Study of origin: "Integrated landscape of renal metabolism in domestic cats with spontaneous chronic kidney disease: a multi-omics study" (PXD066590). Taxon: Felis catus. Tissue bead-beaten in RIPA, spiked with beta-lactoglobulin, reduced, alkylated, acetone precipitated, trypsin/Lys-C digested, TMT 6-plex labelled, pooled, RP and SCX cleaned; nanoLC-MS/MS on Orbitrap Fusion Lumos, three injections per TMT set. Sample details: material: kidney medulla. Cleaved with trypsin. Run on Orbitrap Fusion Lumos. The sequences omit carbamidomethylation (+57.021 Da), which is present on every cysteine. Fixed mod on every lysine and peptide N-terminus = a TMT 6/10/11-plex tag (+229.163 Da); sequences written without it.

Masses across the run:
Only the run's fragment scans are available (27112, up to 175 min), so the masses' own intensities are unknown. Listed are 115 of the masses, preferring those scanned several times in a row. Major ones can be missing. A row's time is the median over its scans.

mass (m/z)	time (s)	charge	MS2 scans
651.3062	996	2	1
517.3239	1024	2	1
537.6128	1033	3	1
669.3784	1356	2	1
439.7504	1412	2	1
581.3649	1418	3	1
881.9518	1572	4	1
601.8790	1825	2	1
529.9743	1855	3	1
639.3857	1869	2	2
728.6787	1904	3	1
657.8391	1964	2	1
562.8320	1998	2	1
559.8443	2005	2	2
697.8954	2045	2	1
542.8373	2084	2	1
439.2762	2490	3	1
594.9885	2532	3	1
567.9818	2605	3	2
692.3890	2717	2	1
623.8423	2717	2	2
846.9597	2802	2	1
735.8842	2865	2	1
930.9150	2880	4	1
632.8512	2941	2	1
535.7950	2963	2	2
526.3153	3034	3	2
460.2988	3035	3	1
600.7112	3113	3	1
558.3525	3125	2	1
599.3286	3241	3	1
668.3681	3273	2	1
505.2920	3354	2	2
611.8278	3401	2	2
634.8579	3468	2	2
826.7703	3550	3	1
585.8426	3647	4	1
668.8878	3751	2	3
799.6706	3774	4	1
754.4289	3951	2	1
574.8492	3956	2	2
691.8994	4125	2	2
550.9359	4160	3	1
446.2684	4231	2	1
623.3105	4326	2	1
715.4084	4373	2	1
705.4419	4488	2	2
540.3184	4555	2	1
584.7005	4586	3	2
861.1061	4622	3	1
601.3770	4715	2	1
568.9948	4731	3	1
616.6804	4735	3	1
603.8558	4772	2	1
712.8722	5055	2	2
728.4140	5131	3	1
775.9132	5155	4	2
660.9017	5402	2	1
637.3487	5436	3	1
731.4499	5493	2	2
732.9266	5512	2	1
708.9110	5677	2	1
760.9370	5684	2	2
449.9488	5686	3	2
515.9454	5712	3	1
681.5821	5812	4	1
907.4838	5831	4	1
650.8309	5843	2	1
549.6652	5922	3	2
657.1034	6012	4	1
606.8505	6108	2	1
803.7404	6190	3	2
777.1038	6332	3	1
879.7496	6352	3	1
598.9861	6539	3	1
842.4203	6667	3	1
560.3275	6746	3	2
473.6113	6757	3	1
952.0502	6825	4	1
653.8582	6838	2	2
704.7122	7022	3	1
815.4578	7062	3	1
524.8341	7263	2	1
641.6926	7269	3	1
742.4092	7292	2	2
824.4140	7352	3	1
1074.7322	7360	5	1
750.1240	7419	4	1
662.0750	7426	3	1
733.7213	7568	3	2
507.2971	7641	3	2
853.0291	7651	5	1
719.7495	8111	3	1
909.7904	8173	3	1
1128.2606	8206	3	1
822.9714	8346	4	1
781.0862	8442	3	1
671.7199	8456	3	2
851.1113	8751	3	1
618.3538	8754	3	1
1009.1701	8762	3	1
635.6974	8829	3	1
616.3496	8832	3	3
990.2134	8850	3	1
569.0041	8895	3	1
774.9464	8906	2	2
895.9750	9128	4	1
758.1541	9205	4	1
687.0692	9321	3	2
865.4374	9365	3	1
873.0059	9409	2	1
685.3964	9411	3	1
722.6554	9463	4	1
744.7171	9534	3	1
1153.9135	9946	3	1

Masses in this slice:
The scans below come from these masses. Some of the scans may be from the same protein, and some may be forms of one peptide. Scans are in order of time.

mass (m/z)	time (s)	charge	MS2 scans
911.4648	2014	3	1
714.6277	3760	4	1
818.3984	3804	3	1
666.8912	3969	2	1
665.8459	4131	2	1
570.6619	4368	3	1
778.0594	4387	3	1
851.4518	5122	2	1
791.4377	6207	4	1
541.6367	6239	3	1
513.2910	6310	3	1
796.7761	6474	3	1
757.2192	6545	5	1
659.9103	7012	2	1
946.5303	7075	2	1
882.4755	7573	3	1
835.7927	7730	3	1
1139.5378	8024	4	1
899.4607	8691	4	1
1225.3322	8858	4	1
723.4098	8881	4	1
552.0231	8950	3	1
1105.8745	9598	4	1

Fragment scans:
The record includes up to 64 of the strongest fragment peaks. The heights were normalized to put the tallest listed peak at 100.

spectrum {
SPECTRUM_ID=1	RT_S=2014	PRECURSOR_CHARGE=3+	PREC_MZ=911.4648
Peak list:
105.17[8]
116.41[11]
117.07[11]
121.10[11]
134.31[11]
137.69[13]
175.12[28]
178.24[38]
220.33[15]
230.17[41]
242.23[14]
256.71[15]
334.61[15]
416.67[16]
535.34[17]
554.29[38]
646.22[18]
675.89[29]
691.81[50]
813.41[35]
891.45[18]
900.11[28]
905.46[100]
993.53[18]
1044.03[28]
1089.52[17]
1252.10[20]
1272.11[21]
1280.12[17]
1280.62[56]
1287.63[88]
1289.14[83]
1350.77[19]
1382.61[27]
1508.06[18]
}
Call: YNISREDCDKYALQSQQR
How sure: highly likely
Source protein: Acetyl-CoA acyltransferase 2 (ACAA2, A0ABI7Y556)
Ions assigned: y1 at 175.12, intact tag at 230.17, b7^2 at 554.29, y9^2 at 675.89, b9^2 at 691.81, y11^2 at 813.41, precursor-H2O^3 at 905.46, b13^2 at 1044.03, y9 at 1350.77, b9 at 1382.61

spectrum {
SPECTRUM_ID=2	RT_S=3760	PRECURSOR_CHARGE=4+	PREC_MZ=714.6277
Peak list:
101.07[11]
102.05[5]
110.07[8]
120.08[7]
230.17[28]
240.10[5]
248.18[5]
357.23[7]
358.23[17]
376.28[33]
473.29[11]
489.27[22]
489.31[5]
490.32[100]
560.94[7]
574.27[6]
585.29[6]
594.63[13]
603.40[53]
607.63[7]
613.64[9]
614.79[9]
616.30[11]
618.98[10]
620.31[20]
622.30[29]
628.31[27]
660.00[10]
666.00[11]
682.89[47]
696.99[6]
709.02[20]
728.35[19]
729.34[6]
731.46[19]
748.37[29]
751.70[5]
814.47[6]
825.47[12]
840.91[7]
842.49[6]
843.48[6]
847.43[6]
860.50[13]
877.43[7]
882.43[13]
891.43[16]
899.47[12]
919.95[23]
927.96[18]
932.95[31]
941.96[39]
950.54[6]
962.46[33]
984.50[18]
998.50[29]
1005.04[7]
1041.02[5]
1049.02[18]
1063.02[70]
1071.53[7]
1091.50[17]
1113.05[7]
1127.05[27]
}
Call: QMMQVDEHARPQTTLEQLNK
How sure: almost certain
Source protein: Acetyl-CoA acyltransferase 2 (ACAA2, A0ABI7Y556)
Ions assigned: immonium Q at 101.07, immonium E at 102.05, immonium H at 110.07, intact tag at 230.17, b1 at 358.23, y1 at 376.28, y2-NH3 at 473.29, b2 at 489.27, y2 at 490.32, b12^3 at 560.94, b13^3 at 594.63, y3 at 603.40, b8^2 at 614.79, b3 at 620.31, b14^3 at 628.31, b15^3 at 666.00, b16^3 at 709.02, b10^2 at 728.35, y4 at 731.46, b4 at 748.37, b17^3 at 751.70, y12^2 at 814.47, b12^2 at 840.91, y5-H2O at 842.49, y5-NH3 at 843.48, b5 at 847.43, y5 at 860.50, b13-H2O^2 at 882.43, b13^2 at 891.43, b14-H2O^2 at 932.95, b14^2 at 941.96, b6 at 962.46, b15^2 at 998.50, y15^2 at 1005.04, b16^2 at 1063.02, b7 at 1091.50, b17^2 at 1127.05

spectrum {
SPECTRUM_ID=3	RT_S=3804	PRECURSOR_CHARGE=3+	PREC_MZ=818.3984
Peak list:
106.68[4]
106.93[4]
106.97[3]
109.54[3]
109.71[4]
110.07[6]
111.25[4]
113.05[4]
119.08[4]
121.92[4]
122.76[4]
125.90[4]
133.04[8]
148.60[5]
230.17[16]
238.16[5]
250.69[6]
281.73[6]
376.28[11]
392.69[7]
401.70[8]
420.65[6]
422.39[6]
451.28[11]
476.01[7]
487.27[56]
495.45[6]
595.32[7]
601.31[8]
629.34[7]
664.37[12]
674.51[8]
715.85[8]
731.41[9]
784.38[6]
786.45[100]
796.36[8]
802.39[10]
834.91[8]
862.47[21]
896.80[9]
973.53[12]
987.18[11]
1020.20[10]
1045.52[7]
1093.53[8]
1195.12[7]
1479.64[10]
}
Call: DFRPIDPECACPTCQK picked at isotope +1
How sure: more likely than not
Source protein: Queuine tRNA-ribosyltransferase catalytic subunit 1 (QTRT1, A0ABI8ALF0), if the peptide is right
Ions assigned: immonium C(cam) at 133.04, intact tag at 230.17, y1 at 376.28, b6^2 at 487.27, y3 at 664.37, b10^2 at 715.85, y5 at 862.47, b6 at 973.53, y7 at 1093.53, y10 at 1479.64

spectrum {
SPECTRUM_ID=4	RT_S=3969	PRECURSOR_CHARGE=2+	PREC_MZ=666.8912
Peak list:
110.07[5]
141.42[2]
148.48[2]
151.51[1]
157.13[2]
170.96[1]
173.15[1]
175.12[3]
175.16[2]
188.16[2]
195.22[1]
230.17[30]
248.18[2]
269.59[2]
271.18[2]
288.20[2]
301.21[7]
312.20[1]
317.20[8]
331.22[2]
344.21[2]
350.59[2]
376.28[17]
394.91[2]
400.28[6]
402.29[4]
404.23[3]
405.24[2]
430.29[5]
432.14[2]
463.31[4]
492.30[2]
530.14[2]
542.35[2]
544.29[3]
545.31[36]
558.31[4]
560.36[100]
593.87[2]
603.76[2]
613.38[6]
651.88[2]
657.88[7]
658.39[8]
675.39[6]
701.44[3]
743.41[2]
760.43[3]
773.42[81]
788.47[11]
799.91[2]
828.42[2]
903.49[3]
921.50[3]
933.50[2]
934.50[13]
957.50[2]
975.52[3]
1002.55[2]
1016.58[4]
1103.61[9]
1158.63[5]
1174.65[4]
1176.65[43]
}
Call: SLDLDPSK
How sure: almost certain
Source protein: Acetyl-CoA acyltransferase 2 (ACAA2, A0ABI7Y556)
Ions assigned: intact tag at 230.17, b1 at 317.20, y1 at 376.28, a2 at 402.29, b2 at 430.29, y2 at 463.31, y3-H2O at 542.35, b3 at 545.31, y3 at 560.36, precursor-H2O^2 at 657.88, b4 at 658.39, y4 at 675.39, b5 at 773.42, y5 at 788.47, y6 at 903.49, b7 at 957.50, y7 at 1016.58

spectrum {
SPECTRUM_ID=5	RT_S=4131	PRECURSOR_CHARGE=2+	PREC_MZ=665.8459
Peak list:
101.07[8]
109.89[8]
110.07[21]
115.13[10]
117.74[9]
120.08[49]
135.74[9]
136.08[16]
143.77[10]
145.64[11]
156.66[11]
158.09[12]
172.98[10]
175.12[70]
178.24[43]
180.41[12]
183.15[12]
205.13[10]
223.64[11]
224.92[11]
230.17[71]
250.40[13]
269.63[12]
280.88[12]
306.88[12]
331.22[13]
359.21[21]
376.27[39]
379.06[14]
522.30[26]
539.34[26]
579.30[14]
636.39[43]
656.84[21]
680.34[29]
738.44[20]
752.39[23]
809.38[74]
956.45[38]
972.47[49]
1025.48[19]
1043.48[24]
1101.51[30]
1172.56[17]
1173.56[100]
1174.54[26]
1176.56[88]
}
Call: EGYTEFSLR
How sure: almost certain
Source protein: Spondin-1 (SPON1, A0ABI7XIF1)
Ions assigned: immonium F at 120.08, immonium Y at 136.08, y1-NH3 at 158.09, y1 at 175.12, intact tag at 230.17, a1 at 331.22, b1 at 359.21, y4 at 522.30, b3 at 579.30, precursor-H2O^2 at 656.84, b4 at 680.34, y6 at 752.39, b5 at 809.38, b6 at 956.45, y8 at 972.47, b7-H2O at 1025.48, b7 at 1043.48

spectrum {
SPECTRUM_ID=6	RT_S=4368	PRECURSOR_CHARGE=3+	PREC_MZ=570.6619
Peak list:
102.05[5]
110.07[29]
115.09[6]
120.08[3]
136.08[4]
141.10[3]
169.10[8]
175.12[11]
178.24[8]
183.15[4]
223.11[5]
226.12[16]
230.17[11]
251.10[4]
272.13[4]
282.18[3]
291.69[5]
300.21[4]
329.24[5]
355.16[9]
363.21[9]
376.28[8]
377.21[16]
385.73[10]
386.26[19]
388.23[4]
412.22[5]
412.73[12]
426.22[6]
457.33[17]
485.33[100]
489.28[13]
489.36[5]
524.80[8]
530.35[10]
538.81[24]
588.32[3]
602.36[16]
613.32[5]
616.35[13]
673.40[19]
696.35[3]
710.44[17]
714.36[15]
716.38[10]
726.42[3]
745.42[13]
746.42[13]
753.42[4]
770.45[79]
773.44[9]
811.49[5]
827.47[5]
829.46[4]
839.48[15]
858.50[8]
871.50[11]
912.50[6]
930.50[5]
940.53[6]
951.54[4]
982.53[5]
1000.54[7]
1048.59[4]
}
Call: VGVPQETPALTVNR
How sure: almost certain
Source protein: Acetyl-CoA acyltransferase 2 (ACAA2, A0ABI7Y556)
Ions assigned: immonium E at 102.05, PA-CO internal at 141.10, PA internal at 169.10, y1 at 175.12, PQ internal at 226.12, intact tag at 230.17, y2-NH3 at 272.13, PAL internal at 282.18, b1 at 329.24, PQE internal at 355.16, y7^2 at 385.73, b2 at 386.26, y3 at 388.23, a3 at 457.33, b3 at 485.33, y4 at 489.28, y5 at 602.36, y6 at 673.40, b5 at 710.44, y7-NH3 at 753.42, y7 at 770.45, a6 at 811.49, b6 at 839.48, y8 at 871.50, b7 at 940.53, y9-H2O at 982.53, y9 at 1000.54

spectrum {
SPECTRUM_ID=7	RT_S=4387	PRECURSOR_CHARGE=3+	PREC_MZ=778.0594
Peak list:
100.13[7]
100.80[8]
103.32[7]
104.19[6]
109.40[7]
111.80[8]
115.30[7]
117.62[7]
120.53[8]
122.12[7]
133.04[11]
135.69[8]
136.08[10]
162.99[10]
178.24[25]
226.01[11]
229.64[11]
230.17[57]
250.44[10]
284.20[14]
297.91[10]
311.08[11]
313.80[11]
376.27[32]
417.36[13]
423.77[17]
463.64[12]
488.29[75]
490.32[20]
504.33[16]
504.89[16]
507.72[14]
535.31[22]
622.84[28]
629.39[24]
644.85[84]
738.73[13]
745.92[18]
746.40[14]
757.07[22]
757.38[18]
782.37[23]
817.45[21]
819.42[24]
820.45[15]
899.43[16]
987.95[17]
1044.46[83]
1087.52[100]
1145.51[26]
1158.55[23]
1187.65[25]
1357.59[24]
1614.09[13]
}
Call: GTFCSFDTPDESIRNK
How sure: almost certain
Source protein: 4-aminobutyrate aminotransferase, mitochondrial (ABAT, A0ABI7WPM3)
Ions assigned: immonium C(cam) at 133.04, intact tag at 230.17, y1 at 376.27, y5^2 at 423.77, y6^2 at 488.29, y2 at 490.32, b3 at 535.31, y3-NH3 at 629.39, y9^2 at 644.85, b5 at 782.37, y12^2 at 819.42, y13^2 at 899.43, b7 at 1044.46, b8 at 1145.51, y8 at 1187.65, b10 at 1357.59

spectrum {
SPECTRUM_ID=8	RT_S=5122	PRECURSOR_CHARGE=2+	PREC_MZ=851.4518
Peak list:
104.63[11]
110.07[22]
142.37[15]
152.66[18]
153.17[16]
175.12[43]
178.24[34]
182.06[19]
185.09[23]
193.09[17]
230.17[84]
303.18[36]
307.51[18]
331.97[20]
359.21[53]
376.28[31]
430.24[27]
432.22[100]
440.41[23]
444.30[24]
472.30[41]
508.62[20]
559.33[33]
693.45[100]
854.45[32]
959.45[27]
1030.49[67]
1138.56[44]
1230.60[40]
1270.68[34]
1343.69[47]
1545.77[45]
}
Call: ELSLAGNALGDEGAR
How sure: almost certain
Source protein: Ribonuclease inhibitor (RNH1, A0ABI7W5Q9)
Ions assigned: y1 at 175.12, intact tag at 230.17, y3 at 303.18, b1 at 359.21, y4 at 432.22, a2 at 444.30, b2 at 472.30, b3 at 559.33, y10 at 959.45, y11 at 1030.49, y13 at 1230.60, b11 at 1270.68, y14 at 1343.69

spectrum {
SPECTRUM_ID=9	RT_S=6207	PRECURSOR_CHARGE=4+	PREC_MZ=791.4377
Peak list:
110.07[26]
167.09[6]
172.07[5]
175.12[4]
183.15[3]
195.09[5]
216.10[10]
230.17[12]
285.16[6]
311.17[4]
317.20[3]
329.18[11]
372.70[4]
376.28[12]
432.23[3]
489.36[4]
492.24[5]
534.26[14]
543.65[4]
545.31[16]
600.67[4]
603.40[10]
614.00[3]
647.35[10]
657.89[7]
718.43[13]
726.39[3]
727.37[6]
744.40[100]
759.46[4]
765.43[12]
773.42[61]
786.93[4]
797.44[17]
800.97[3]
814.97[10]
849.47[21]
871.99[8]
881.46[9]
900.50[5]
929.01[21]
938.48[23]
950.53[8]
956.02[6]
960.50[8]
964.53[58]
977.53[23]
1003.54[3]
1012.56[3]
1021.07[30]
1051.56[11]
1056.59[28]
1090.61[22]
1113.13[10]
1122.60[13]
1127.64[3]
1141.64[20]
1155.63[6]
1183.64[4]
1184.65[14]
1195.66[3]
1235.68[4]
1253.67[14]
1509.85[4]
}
Against scan 4, the neutral mass is about 1829.95 Da heavier. Shared peaks include that scan's b1, b3 and b5.
Call: SLDLDPSKTNVNGGAIALGHPLGGSGTR
How sure: almost certain
Source protein: Acetyl-CoA acyltransferase 2 (ACAA2, A0ABI7Y556)
Ions assigned: immonium H at 110.07, GH-CO internal at 167.09, NG internal at 172.07, y1 at 175.12, GH internal at 195.09, TN internal at 216.10, intact tag at 230.17, b1 at 317.20, y8^2 at 372.70, y9-H2O^2 at 432.23, y6 at 534.26, b3 at 545.31, y7 at 647.35, b8^2 at 657.89, y8-H2O at 726.39, y8-NH3 at 727.37, y8 at 744.40, b10^2 at 765.43, b5 at 773.42, precursor-H2O^4 at 786.93, y23^3 at 797.44, b11^2 at 814.97, b12^2 at 871.99, y9 at 881.46, b13^2 at 900.50, b14^2 at 929.01, y10 at 938.48, b15-NH3^2 at 956.02, b15^2 at 964.53, b16-NH3^2 at 1012.56, b16^2 at 1021.07, y11 at 1051.56, b17^2 at 1056.59, b18^2 at 1113.13, y12 at 1122.60, b19^2 at 1141.64, y23^2 at 1195.66, y13 at 1235.68

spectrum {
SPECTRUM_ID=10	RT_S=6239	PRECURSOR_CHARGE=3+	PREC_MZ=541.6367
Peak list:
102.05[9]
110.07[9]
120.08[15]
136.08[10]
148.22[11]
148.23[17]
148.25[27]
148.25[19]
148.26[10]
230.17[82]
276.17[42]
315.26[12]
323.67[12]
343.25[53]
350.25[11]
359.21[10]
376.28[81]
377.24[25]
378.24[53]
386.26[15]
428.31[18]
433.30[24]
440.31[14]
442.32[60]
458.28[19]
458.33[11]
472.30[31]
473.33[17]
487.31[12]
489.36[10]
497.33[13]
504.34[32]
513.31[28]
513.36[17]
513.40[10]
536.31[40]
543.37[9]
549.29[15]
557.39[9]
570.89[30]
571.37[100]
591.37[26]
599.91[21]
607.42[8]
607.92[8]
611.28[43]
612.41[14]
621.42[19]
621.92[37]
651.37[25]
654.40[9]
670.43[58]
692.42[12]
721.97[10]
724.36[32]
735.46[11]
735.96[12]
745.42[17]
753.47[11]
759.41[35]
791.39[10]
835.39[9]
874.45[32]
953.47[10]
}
Call: ELVVTQLGYDTR
How sure: almost certain
Source protein: ATP-dependent 6-phosphofructokinase (PFKP, A0ABI7YTJ9)
Ions assigned: immonium E at 102.05, immonium Y at 136.08, intact tag at 230.17, y2 at 276.17, b1 at 359.21, b2 at 472.30, a3 at 543.37, b3 at 571.37, y5 at 611.28, b4 at 670.43, y6 at 724.36, b5-H2O at 753.47, y7-NH3 at 835.39, y8 at 953.47

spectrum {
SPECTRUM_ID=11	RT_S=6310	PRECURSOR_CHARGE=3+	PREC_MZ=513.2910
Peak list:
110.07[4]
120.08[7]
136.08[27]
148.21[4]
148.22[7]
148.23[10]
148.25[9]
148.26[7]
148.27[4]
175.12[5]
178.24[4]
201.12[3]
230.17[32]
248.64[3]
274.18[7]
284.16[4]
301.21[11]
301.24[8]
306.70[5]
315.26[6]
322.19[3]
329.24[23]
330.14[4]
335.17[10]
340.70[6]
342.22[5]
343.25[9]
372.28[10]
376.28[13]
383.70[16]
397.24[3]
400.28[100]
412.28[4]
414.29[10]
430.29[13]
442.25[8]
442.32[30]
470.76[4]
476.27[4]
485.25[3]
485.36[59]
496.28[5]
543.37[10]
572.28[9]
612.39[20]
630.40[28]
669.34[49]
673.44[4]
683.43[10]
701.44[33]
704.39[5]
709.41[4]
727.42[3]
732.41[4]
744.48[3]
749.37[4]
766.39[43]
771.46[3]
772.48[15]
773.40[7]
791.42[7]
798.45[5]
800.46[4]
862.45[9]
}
Call: VTLSAAPPSYFR
How sure: almost certain
Source protein: Spondin-1 (SPON1, A0ABI7XIF1)
Ions assigned: immonium F at 120.08, immonium Y at 136.08, y1 at 175.12, LS internal at 201.12, intact tag at 230.17, a1 at 301.24, y2 at 322.19, b1 at 329.24, y5^2 at 335.17, y6^2 at 383.70, b2-H2O at 412.28, b2 at 430.29, y3 at 485.25, b3 at 543.37, y4 at 572.28, b4-H2O at 612.39, b4 at 630.40, y5 at 669.34, a5 at 673.44, b5-H2O at 683.43, b5 at 701.44, a6 at 744.48, y6-NH3 at 749.37, y6 at 766.39, b6 at 772.48

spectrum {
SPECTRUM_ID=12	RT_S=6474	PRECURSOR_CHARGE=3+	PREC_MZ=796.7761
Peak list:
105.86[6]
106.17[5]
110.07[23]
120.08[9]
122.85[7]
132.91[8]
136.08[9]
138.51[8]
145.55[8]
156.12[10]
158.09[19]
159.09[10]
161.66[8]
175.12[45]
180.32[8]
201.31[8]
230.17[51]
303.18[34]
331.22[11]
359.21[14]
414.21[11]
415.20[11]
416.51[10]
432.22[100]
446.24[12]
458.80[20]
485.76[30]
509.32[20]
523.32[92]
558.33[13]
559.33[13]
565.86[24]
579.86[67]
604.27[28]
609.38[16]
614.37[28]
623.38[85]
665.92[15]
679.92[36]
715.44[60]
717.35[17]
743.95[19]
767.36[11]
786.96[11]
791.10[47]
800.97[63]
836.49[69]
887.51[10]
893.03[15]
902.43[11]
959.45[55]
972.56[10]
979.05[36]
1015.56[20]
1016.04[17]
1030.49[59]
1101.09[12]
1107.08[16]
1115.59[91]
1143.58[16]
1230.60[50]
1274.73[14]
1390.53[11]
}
Relative to scan 8, this peptide measures about 686.42 Da heavier. Recurring here: scan 8's b1, y1, y3, y4, y10, y11 and y13.
Call: ESLKELSLAGNALGDEGAR
How sure: almost certain
Source protein: Ribonuclease inhibitor (RNH1, A0ABI7W5Q9)
Ions assigned: y1-NH3 at 158.09, y1 at 175.12, intact tag at 230.17, y3 at 303.18, a1 at 331.22, b1 at 359.21, y4-H2O at 414.21, y4-NH3 at 415.20, y4 at 432.22, b2 at 446.24, b4^2 at 458.80, b5^2 at 523.32, b3 at 559.33, b6^2 at 579.86, y6 at 604.27, b7-H2O^2 at 614.37, b7^2 at 623.38, b8^2 at 679.92, b9^2 at 715.44, y7 at 717.35, b10^2 at 743.95, precursor-NH3^3 at 791.10, b11^2 at 800.97, b12^2 at 836.49, b13^2 at 893.03, y9 at 902.43, y10 at 959.45, b15^2 at 979.05, y18^2 at 1015.56, y11 at 1030.49, y12 at 1143.58, y13 at 1230.60

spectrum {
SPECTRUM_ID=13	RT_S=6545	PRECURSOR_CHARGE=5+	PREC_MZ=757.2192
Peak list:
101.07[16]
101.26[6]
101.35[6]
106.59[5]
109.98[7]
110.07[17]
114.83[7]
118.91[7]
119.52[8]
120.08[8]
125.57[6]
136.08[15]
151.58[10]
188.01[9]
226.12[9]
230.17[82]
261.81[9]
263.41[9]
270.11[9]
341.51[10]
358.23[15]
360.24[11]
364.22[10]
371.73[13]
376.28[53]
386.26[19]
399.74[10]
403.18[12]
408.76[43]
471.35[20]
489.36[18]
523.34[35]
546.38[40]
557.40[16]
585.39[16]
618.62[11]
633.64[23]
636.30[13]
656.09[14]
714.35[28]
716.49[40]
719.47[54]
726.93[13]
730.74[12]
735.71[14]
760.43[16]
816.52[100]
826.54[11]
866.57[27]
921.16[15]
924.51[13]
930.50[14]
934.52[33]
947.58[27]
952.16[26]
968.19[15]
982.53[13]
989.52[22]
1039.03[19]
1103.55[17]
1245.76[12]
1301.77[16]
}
Call: QMM[Oxidation]QVDEHARPQTTLEQLNKLPPVFK
How sure: about even
Alternatives: QM[Oxidation]MQVDEHARPQTTLEQLNKLPPVFK - less likely
The doubt is over which residue is modified.
Source protein: Acetyl-CoA acyltransferase 2 (ACAA2, A0ABI7Y556)
Ions assigned (first sequence): immonium Q at 101.07, immonium H at 110.07, immonium F at 120.08, intact tag at 230.17, b1 at 358.23, y4^2 at 360.24, y1 at 376.28, y5^2 at 408.76, y2 at 523.34, LNK internal at 585.39, b14^3 at 633.64, b3 at 636.30, b16^3 at 714.35, y4 at 719.47, y5 at 816.52, b21^3 at 989.52

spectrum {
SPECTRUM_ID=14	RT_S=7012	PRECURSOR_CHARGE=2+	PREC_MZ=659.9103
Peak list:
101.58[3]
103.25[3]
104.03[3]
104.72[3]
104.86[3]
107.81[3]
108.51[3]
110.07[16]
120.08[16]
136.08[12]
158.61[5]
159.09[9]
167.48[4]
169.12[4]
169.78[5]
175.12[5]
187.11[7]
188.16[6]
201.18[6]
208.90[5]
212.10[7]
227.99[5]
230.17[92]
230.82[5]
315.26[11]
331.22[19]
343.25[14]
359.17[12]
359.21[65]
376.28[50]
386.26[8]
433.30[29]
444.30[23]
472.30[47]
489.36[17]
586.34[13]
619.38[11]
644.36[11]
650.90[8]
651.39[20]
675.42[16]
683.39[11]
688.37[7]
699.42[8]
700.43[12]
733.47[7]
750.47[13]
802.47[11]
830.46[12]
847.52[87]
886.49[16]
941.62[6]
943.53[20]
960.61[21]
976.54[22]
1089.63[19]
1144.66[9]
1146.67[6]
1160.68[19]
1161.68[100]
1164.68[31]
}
Call: ELPNFLK
How sure: almost certain
Source protein: Protein S100-A9 (A0ABI7X6K8)
Ions assigned: immonium F at 120.08, PN internal at 212.10, intact tag at 230.17, a1 at 331.22, PNF internal at 359.17, b1 at 359.21, y1 at 376.28, a2 at 444.30, b2 at 472.30, y2 at 489.36, precursor-H2O^2 at 650.90, precursor-NH3^2 at 651.39, b4 at 683.39, y4 at 750.47, a5 at 802.47, b5 at 830.46, y5 at 847.52, y6 at 960.61

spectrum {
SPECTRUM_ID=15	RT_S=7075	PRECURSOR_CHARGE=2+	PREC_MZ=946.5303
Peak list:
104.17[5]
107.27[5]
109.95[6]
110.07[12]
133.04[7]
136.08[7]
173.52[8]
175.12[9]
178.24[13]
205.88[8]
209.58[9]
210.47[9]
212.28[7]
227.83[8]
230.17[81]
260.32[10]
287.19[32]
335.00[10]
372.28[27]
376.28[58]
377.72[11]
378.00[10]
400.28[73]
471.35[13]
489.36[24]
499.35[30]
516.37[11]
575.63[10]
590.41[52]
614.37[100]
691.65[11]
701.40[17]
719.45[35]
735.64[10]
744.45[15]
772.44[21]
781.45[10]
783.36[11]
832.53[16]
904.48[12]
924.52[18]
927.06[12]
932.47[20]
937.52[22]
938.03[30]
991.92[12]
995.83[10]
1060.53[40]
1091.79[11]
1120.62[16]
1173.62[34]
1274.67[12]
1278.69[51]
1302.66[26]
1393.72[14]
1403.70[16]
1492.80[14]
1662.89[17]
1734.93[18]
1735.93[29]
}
Call: GLVDSACQLETLK
How sure: almost certain
Source protein: Ribonuclease inhibitor (RNH1, A0ABI7W5Q9)
Ions assigned: immonium C(cam) at 133.04, intact tag at 230.17, b1 at 287.19, a2 at 372.28, y1 at 376.28, b2 at 400.28, a3 at 471.35, y2 at 489.36, b3 at 499.35, y3 at 590.41, b4 at 614.37, b5 at 701.40, y4 at 719.45, a6 at 744.45, b6 at 772.44, y5 at 832.53, b7 at 932.47, precursor-H2O^2 at 937.52, precursor-NH3^2 at 938.03, b8 at 1060.53, y7 at 1120.62, b9 at 1173.62, a10 at 1274.67, y9 at 1278.69, b10 at 1302.66, y10 at 1393.72, b11 at 1403.70, y11 at 1492.80

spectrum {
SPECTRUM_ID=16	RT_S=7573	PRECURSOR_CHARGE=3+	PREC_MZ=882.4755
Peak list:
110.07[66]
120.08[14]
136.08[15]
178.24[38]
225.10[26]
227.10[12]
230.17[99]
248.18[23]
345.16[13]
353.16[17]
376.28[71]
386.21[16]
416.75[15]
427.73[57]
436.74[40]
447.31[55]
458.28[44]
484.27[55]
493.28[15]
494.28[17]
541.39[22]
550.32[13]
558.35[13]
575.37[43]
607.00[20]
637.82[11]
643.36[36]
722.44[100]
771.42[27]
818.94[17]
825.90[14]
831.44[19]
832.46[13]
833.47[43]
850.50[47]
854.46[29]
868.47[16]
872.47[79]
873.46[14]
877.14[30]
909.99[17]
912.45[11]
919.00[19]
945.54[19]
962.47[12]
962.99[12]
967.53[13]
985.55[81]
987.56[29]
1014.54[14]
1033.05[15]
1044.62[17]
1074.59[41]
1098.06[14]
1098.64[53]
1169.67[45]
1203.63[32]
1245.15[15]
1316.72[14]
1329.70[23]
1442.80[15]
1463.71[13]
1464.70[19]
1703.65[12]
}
Call: IDGQQTIIACIESHQFQAK
How sure: almost certain
Source protein: F-actin-capping protein subunit alpha-2 (CAPZA2, A0M8S9)
Ions assigned: immonium H at 110.07, immonium F at 120.08, SH internal at 225.10, intact tag at 230.17, IAC internal at 345.16, SHQ internal at 353.16, y1 at 376.28, y2 at 447.31, b2 at 458.28, y6^2 at 494.28, y3-NH3 at 558.35, y3 at 575.37, b4 at 643.36, y4 at 722.44, b5 at 771.42, y5-NH3 at 833.47, y5 at 850.50, b6-H2O at 854.46, b6 at 872.47, b7-H2O at 967.53, b7 at 985.55, y6 at 987.56, y7 at 1074.59, b8 at 1098.64, b9 at 1169.67, y8 at 1203.63, y9 at 1316.72, b10 at 1329.70, b11 at 1442.80

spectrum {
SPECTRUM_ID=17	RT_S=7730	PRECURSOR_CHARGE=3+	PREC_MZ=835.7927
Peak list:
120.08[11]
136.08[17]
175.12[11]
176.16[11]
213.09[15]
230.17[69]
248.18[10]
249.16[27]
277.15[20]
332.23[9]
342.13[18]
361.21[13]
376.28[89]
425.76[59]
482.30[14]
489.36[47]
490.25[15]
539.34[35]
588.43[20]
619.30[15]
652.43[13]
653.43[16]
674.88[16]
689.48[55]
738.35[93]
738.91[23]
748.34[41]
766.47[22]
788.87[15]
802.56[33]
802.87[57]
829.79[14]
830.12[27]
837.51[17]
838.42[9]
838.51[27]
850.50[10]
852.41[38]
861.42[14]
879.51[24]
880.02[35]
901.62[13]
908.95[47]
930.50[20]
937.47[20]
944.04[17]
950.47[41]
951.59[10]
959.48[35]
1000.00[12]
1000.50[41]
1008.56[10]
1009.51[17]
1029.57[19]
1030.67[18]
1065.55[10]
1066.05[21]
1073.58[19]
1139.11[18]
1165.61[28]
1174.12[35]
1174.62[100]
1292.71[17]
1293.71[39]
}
Call: MEEEIRQQSDEVLTVIK
How sure: almost certain
Source protein: Spondin-1 (SPON1, A0ABI7XIF1)
Ions assigned: intact tag at 230.17, b1 at 361.21, y1 at 376.28, y2 at 489.36, b2 at 490.25, y3 at 588.43, b3 at 619.30, y4 at 689.48, b10^2 at 738.35, b4 at 748.34, y5 at 802.56, b11^2 at 802.87, precursor-H2O^3 at 829.79, precursor-NH3^3 at 830.12, b12^2 at 852.41, b5 at 861.42, y13^2 at 879.51, y13^2 13C at 880.02, y6 at 901.62, b13^2 at 908.95, y14^2 at 944.04, b14-H2O^2 at 950.47, b14^2 at 959.48, b15-H2O^2 at 1000.00, b6-NH3 at 1000.50, y15^2 at 1008.56, y7 at 1030.67, b16^2 at 1065.55, b16^2 13C at 1066.05

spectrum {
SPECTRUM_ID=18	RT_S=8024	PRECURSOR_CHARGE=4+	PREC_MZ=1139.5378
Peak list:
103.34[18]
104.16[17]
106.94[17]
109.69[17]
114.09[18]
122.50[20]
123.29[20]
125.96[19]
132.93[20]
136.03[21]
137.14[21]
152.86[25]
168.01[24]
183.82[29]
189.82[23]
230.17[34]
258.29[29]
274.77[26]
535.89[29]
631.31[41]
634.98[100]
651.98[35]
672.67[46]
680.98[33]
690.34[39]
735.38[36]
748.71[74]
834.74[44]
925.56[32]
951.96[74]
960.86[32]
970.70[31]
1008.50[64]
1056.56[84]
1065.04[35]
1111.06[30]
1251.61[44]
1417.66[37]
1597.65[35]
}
Call: EGDKEEDHAGTFQIIDEEETQFMSNCPVAVTESTPR
How sure: highly likely
Source protein: Spondin-1 (SPON1, A0ABI7XIF1)
Ions assigned: intact tag at 230.17, b7^2 at 631.31, b13^3 at 634.98, b14^3 at 672.67, y6 at 690.34, b9^2 at 735.38, b16^3 at 748.71, b18^3 at 834.74, b13^2 at 951.96, b14^2 at 1008.50, y10 at 1056.56, b15^2 at 1065.04, b18^2 at 1251.61, y13 at 1417.66

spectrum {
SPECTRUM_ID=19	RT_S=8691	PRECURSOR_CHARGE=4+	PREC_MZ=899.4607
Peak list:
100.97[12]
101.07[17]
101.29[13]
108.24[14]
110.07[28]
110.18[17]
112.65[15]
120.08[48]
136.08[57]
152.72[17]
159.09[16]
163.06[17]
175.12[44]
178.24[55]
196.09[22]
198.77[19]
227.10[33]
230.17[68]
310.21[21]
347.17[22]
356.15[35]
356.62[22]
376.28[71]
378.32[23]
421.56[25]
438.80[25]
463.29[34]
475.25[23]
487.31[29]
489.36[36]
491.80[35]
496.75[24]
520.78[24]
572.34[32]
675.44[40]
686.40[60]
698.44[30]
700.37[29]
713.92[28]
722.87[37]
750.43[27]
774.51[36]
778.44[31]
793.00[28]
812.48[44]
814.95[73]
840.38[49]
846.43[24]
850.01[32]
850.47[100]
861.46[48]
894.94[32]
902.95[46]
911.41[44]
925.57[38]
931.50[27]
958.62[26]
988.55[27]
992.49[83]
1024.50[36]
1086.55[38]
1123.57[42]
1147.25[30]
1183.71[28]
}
Call: KDVDVQIDQEAYLPEEIAGGVEIYN[Deamidated]GDR
How sure: more likely than not
Source protein: ATPase H+ transporting V1 subunit E1 (ATP6V1E1, A0ABI7Z0R8), if the peptide is right
Ions assigned: immonium Q at 101.07, immonium Y at 136.08, y1 at 175.12, intact tag at 230.17, y3 at 347.17, PEE internal at 356.15, b6^2 at 572.34, b8^2 at 686.40, b9^2 at 750.43, b10^2 at 814.95, b11^2 at 850.47, b13^2 at 988.55

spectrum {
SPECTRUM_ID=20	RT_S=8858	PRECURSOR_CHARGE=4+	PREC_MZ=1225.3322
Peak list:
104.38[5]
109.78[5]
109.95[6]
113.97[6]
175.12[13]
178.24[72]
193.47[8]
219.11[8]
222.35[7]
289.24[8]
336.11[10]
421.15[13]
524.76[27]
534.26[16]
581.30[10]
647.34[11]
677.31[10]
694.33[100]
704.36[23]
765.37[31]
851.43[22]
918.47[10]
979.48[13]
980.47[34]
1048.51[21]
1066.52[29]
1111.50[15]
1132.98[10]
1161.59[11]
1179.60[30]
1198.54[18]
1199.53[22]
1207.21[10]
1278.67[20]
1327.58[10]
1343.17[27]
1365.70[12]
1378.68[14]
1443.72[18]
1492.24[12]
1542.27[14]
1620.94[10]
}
Call: LCGSGFQSIVSGCQ[Deamidated]EICVKDAEVVLCGGTESMSQAPYCVR
How sure: about even
Alternatives: LCGSGFQSIVSGCQEICVKDAEVVLCGGTESMSQAPYCVR picked at isotope +1 - less likely
A deamidated peptide is hard to tell from a heavier isotope of the unmodified one.
Source protein: Acetyl-CoA acyltransferase 2 (ACAA2, A0ABI7Y556), if the peptide is right
Ions assigned (first sequence): y1 at 175.12, PYC internal at 421.15, b4 at 647.34, y5-NH3 at 677.31, y5 at 694.33, b5 at 704.36, y6 at 765.37, b6 at 851.43, b7 at 979.48, y8 at 980.47, b8-H2O at 1048.51, b8 at 1066.52, y9 at 1111.50, b9-H2O at 1161.59, b9 at 1179.60, y10 at 1198.54, y10 13C at 1199.53, b10 at 1278.67, y11 at 1327.58, b20^2 at 1343.17, b11 at 1365.70, b21^2 at 1378.68, b24^2 at 1542.27

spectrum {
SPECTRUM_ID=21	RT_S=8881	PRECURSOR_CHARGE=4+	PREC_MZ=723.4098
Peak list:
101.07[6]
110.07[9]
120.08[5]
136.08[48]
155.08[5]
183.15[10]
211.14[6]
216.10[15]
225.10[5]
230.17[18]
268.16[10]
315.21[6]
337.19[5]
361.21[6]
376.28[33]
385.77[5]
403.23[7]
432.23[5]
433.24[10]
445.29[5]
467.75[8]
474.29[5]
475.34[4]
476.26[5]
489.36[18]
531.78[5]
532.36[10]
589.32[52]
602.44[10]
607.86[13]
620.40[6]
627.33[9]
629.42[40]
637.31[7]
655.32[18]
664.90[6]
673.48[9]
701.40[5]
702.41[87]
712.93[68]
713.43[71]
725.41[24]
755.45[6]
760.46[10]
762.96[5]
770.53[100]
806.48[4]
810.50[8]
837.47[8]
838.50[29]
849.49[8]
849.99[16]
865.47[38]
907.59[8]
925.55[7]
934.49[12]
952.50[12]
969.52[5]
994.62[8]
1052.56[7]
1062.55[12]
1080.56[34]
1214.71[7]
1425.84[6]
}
Call: MLDLYSQISSVPIGYSHPALLK
How sure: almost certain
Source protein: 4-aminobutyrate aminotransferase, mitochondrial (ABAT, A0ABI7WPM3)
Ions assigned: immonium Q at 101.07, immonium H at 110.07, immonium Y at 136.08, PI-CO internal at 183.15, PI internal at 211.14, SQ internal at 216.10, SH internal at 225.10, intact tag at 230.17, PIG internal at 268.16, b1 at 361.21, y1 at 376.28, y5^2 at 385.77, b2 at 474.29, y2 at 489.36, b3 at 589.32, y3 at 602.44, y9^2 at 607.86, PIGYSH internal at 655.32, y4 at 673.48, b4 at 702.41, y11^2 at 712.93, y11^2 13C at 713.43, y5 at 770.53, a5 at 837.47, y14^2 at 849.49, b5 at 865.47, y6 at 907.59, b6-H2O at 934.49, b6 at 952.50, y7 at 994.62, b7-H2O at 1062.55, b7 at 1080.56, y9 at 1214.71

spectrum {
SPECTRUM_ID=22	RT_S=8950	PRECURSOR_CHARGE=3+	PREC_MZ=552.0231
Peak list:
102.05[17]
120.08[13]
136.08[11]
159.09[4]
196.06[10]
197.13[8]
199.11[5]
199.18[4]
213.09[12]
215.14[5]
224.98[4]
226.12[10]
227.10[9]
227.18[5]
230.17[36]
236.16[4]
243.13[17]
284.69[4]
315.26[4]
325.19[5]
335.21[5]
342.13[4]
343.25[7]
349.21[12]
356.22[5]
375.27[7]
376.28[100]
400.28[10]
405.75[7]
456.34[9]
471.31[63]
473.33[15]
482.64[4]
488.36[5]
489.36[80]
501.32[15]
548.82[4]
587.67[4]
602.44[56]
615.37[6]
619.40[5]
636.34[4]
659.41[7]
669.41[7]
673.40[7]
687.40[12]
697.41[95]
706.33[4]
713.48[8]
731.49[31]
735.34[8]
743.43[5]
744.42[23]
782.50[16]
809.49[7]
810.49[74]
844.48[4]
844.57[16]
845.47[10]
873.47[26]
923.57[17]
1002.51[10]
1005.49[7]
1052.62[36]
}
Call: IQPEILELIK
How sure: almost certain
Source protein: Engulfment and cell motility 2 (ELMO2, A0ABI7YMN1)
Ions assigned: immonium E at 102.05, PE-CO internal at 199.11, IL-CO internal at 199.18, EI-CO internal at 215.14, QP internal at 226.12, PE internal at 227.10, IL internal at 227.18, intact tag at 230.17, EI internal at 243.13, a1 at 315.26, b1 at 343.25, EIL internal at 356.22, y1 at 376.28, b2 at 471.31, y2 at 489.36, y3 at 602.44, a4 at 669.41, b4 at 697.41, y4-H2O at 713.48, y4 at 731.49, a5 at 782.50, b5 at 810.49, y5 at 844.57, b6 at 923.57, b7 at 1052.62

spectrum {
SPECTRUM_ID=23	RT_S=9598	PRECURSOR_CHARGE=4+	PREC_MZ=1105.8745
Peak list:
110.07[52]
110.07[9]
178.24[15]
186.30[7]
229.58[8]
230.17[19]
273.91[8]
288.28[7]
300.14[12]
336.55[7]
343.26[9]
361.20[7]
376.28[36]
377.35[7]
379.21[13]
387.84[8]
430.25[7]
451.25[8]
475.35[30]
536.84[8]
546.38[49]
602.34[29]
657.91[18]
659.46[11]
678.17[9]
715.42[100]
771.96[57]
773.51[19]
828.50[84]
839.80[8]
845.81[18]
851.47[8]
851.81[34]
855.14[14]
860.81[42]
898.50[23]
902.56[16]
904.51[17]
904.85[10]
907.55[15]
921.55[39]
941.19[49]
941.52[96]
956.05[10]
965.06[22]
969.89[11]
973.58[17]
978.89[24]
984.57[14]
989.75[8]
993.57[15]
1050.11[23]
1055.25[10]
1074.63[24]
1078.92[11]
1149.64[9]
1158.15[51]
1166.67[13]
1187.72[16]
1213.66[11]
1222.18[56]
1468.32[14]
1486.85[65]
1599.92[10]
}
Call: LGSDLKLEDILWSGLTDQHIQLPMAITAENLAVK
How sure: almost certain
Source protein: Acetyl-CoA acyltransferase 2 (ACAA2, A0ABI7Y556)
Ions assigned: immonium H at 110.07, intact tag at 230.17, PMA internal at 300.14, b1 at 343.26, y1 at 376.28, QHI internal at 379.21, y2 at 475.35, b6^2 at 536.84, y3 at 546.38, b4 at 602.34, b8^2 at 657.91, y4 at 659.46, b5 at 715.42, b10^2 at 771.96, y5 at 773.51, b11^2 at 828.50, b19^3 at 860.81, b20^3 at 898.50, y6 at 902.56, b12^2 at 921.55, b21^3 at 941.19, b21^3 13C at 941.52, b13-H2O^2 at 956.05, b13^2 at 965.06, y7 at 973.58, b22^3 at 978.89, b14-H2O^2 at 984.57, b14^2 at 993.57, b15^2 at 1050.11, y8 at 1074.63, b17-NH3^2 at 1149.64, b17^2 at 1158.15, y9 at 1187.72, b18-NH3^2 at 1213.66, b18^2 at 1222.18, y12 at 1486.85, y13 at 1599.92

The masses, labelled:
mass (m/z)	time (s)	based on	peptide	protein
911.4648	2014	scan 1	YNISREDCDKYALQSQQR	ACAA2
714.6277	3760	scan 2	QMMQVDEHARPQTTLEQLNK	ACAA2
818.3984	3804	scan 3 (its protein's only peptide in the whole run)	DFRPIDPECACPTCQK picked at isotope +1 (uncertain)	QTRT1, if the peptide is right (rests on one peptide)
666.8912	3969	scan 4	SLDLDPSK	ACAA2
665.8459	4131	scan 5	EGYTEFSLR	SPON1
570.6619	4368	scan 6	VGVPQETPALTVNR	ACAA2
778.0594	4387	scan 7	GTFCSFDTPDESIRNK	ABAT
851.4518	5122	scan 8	ELSLAGNALGDEGAR	RNH1
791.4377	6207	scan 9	SLDLDPSKTNVNGGAIALGHPLGGSGTR	ACAA2
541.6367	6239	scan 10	ELVVTQLGYDTR	PFKP
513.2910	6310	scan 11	VTLSAAPPSYFR	SPON1
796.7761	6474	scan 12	ESLKELSLAGNALGDEGAR	RNH1
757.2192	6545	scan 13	QMM[Oxidation]QVDEHARPQTTLEQLNKLPPVFK (site uncertain)	ACAA2
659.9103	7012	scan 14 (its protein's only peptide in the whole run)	ELPNFLK	Protein S100-A9 (A0ABI7X6K8) (rests on one peptide)
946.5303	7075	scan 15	GLVDSACQLETLK	RNH1
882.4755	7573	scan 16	IDGQQTIIACIESHQFQAK	CAPZA2
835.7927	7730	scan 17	MEEEIRQQSDEVLTVIK	SPON1
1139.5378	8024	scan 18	EGDKEEDHAGTFQIIDEEETQFMSNCPVAVTESTPR	SPON1
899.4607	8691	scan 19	KDVDVQIDQEAYLPEEIAGGVEIYN[Deamidated]GDR (uncertain)	ATP6V1E1, if the peptide is right
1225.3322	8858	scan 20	LCGSGFQSIVSGCQ[Deamidated]EICVKDAEVVLCGGTESMSQAPYCVR (only a guess)	ACAA2, if the peptide is right
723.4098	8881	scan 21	MLDLYSQISSVPIGYSHPALLK	ABAT
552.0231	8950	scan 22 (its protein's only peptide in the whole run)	IQPEILELIK	ELMO2 (rests on one peptide)
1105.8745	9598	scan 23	LGSDLKLEDILWSGLTDQHIQLPMAITAENLAVK	ACAA2

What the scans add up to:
- Scans 1, 2, 4, 6, 9, 13 and 23: 7 peptides of Acetyl-CoA acyltransferase 2 (ACAA2, A0ABI7Y556). These scans cover residues 77-90, 138-189, 215-240 and 333-360 of its 397 residues. Scan 20 may belong here too.
- Scans 5, 11, 17 and 18: 4 peptides of Spondin-1 (SPON1, A0ABI7XIF1). These scans cover residues 56-64, 80-91, 103-138 and 268-284 of its 807 residues.
- Scans 7 and 21: 2 peptides of 4-aminobutyrate aminotransferase, mitochondrial (ABAT, A0ABI7WPM3). These scans cover residues 93-114 and 437-452 of its 584 residues.
- Scans 8, 12 and 15: 3 peptides of Ribonuclease inhibitor (RNH1, A0ABI7W5Q9). These scans cover residues 231-243 and 322-340 of its 499 residues.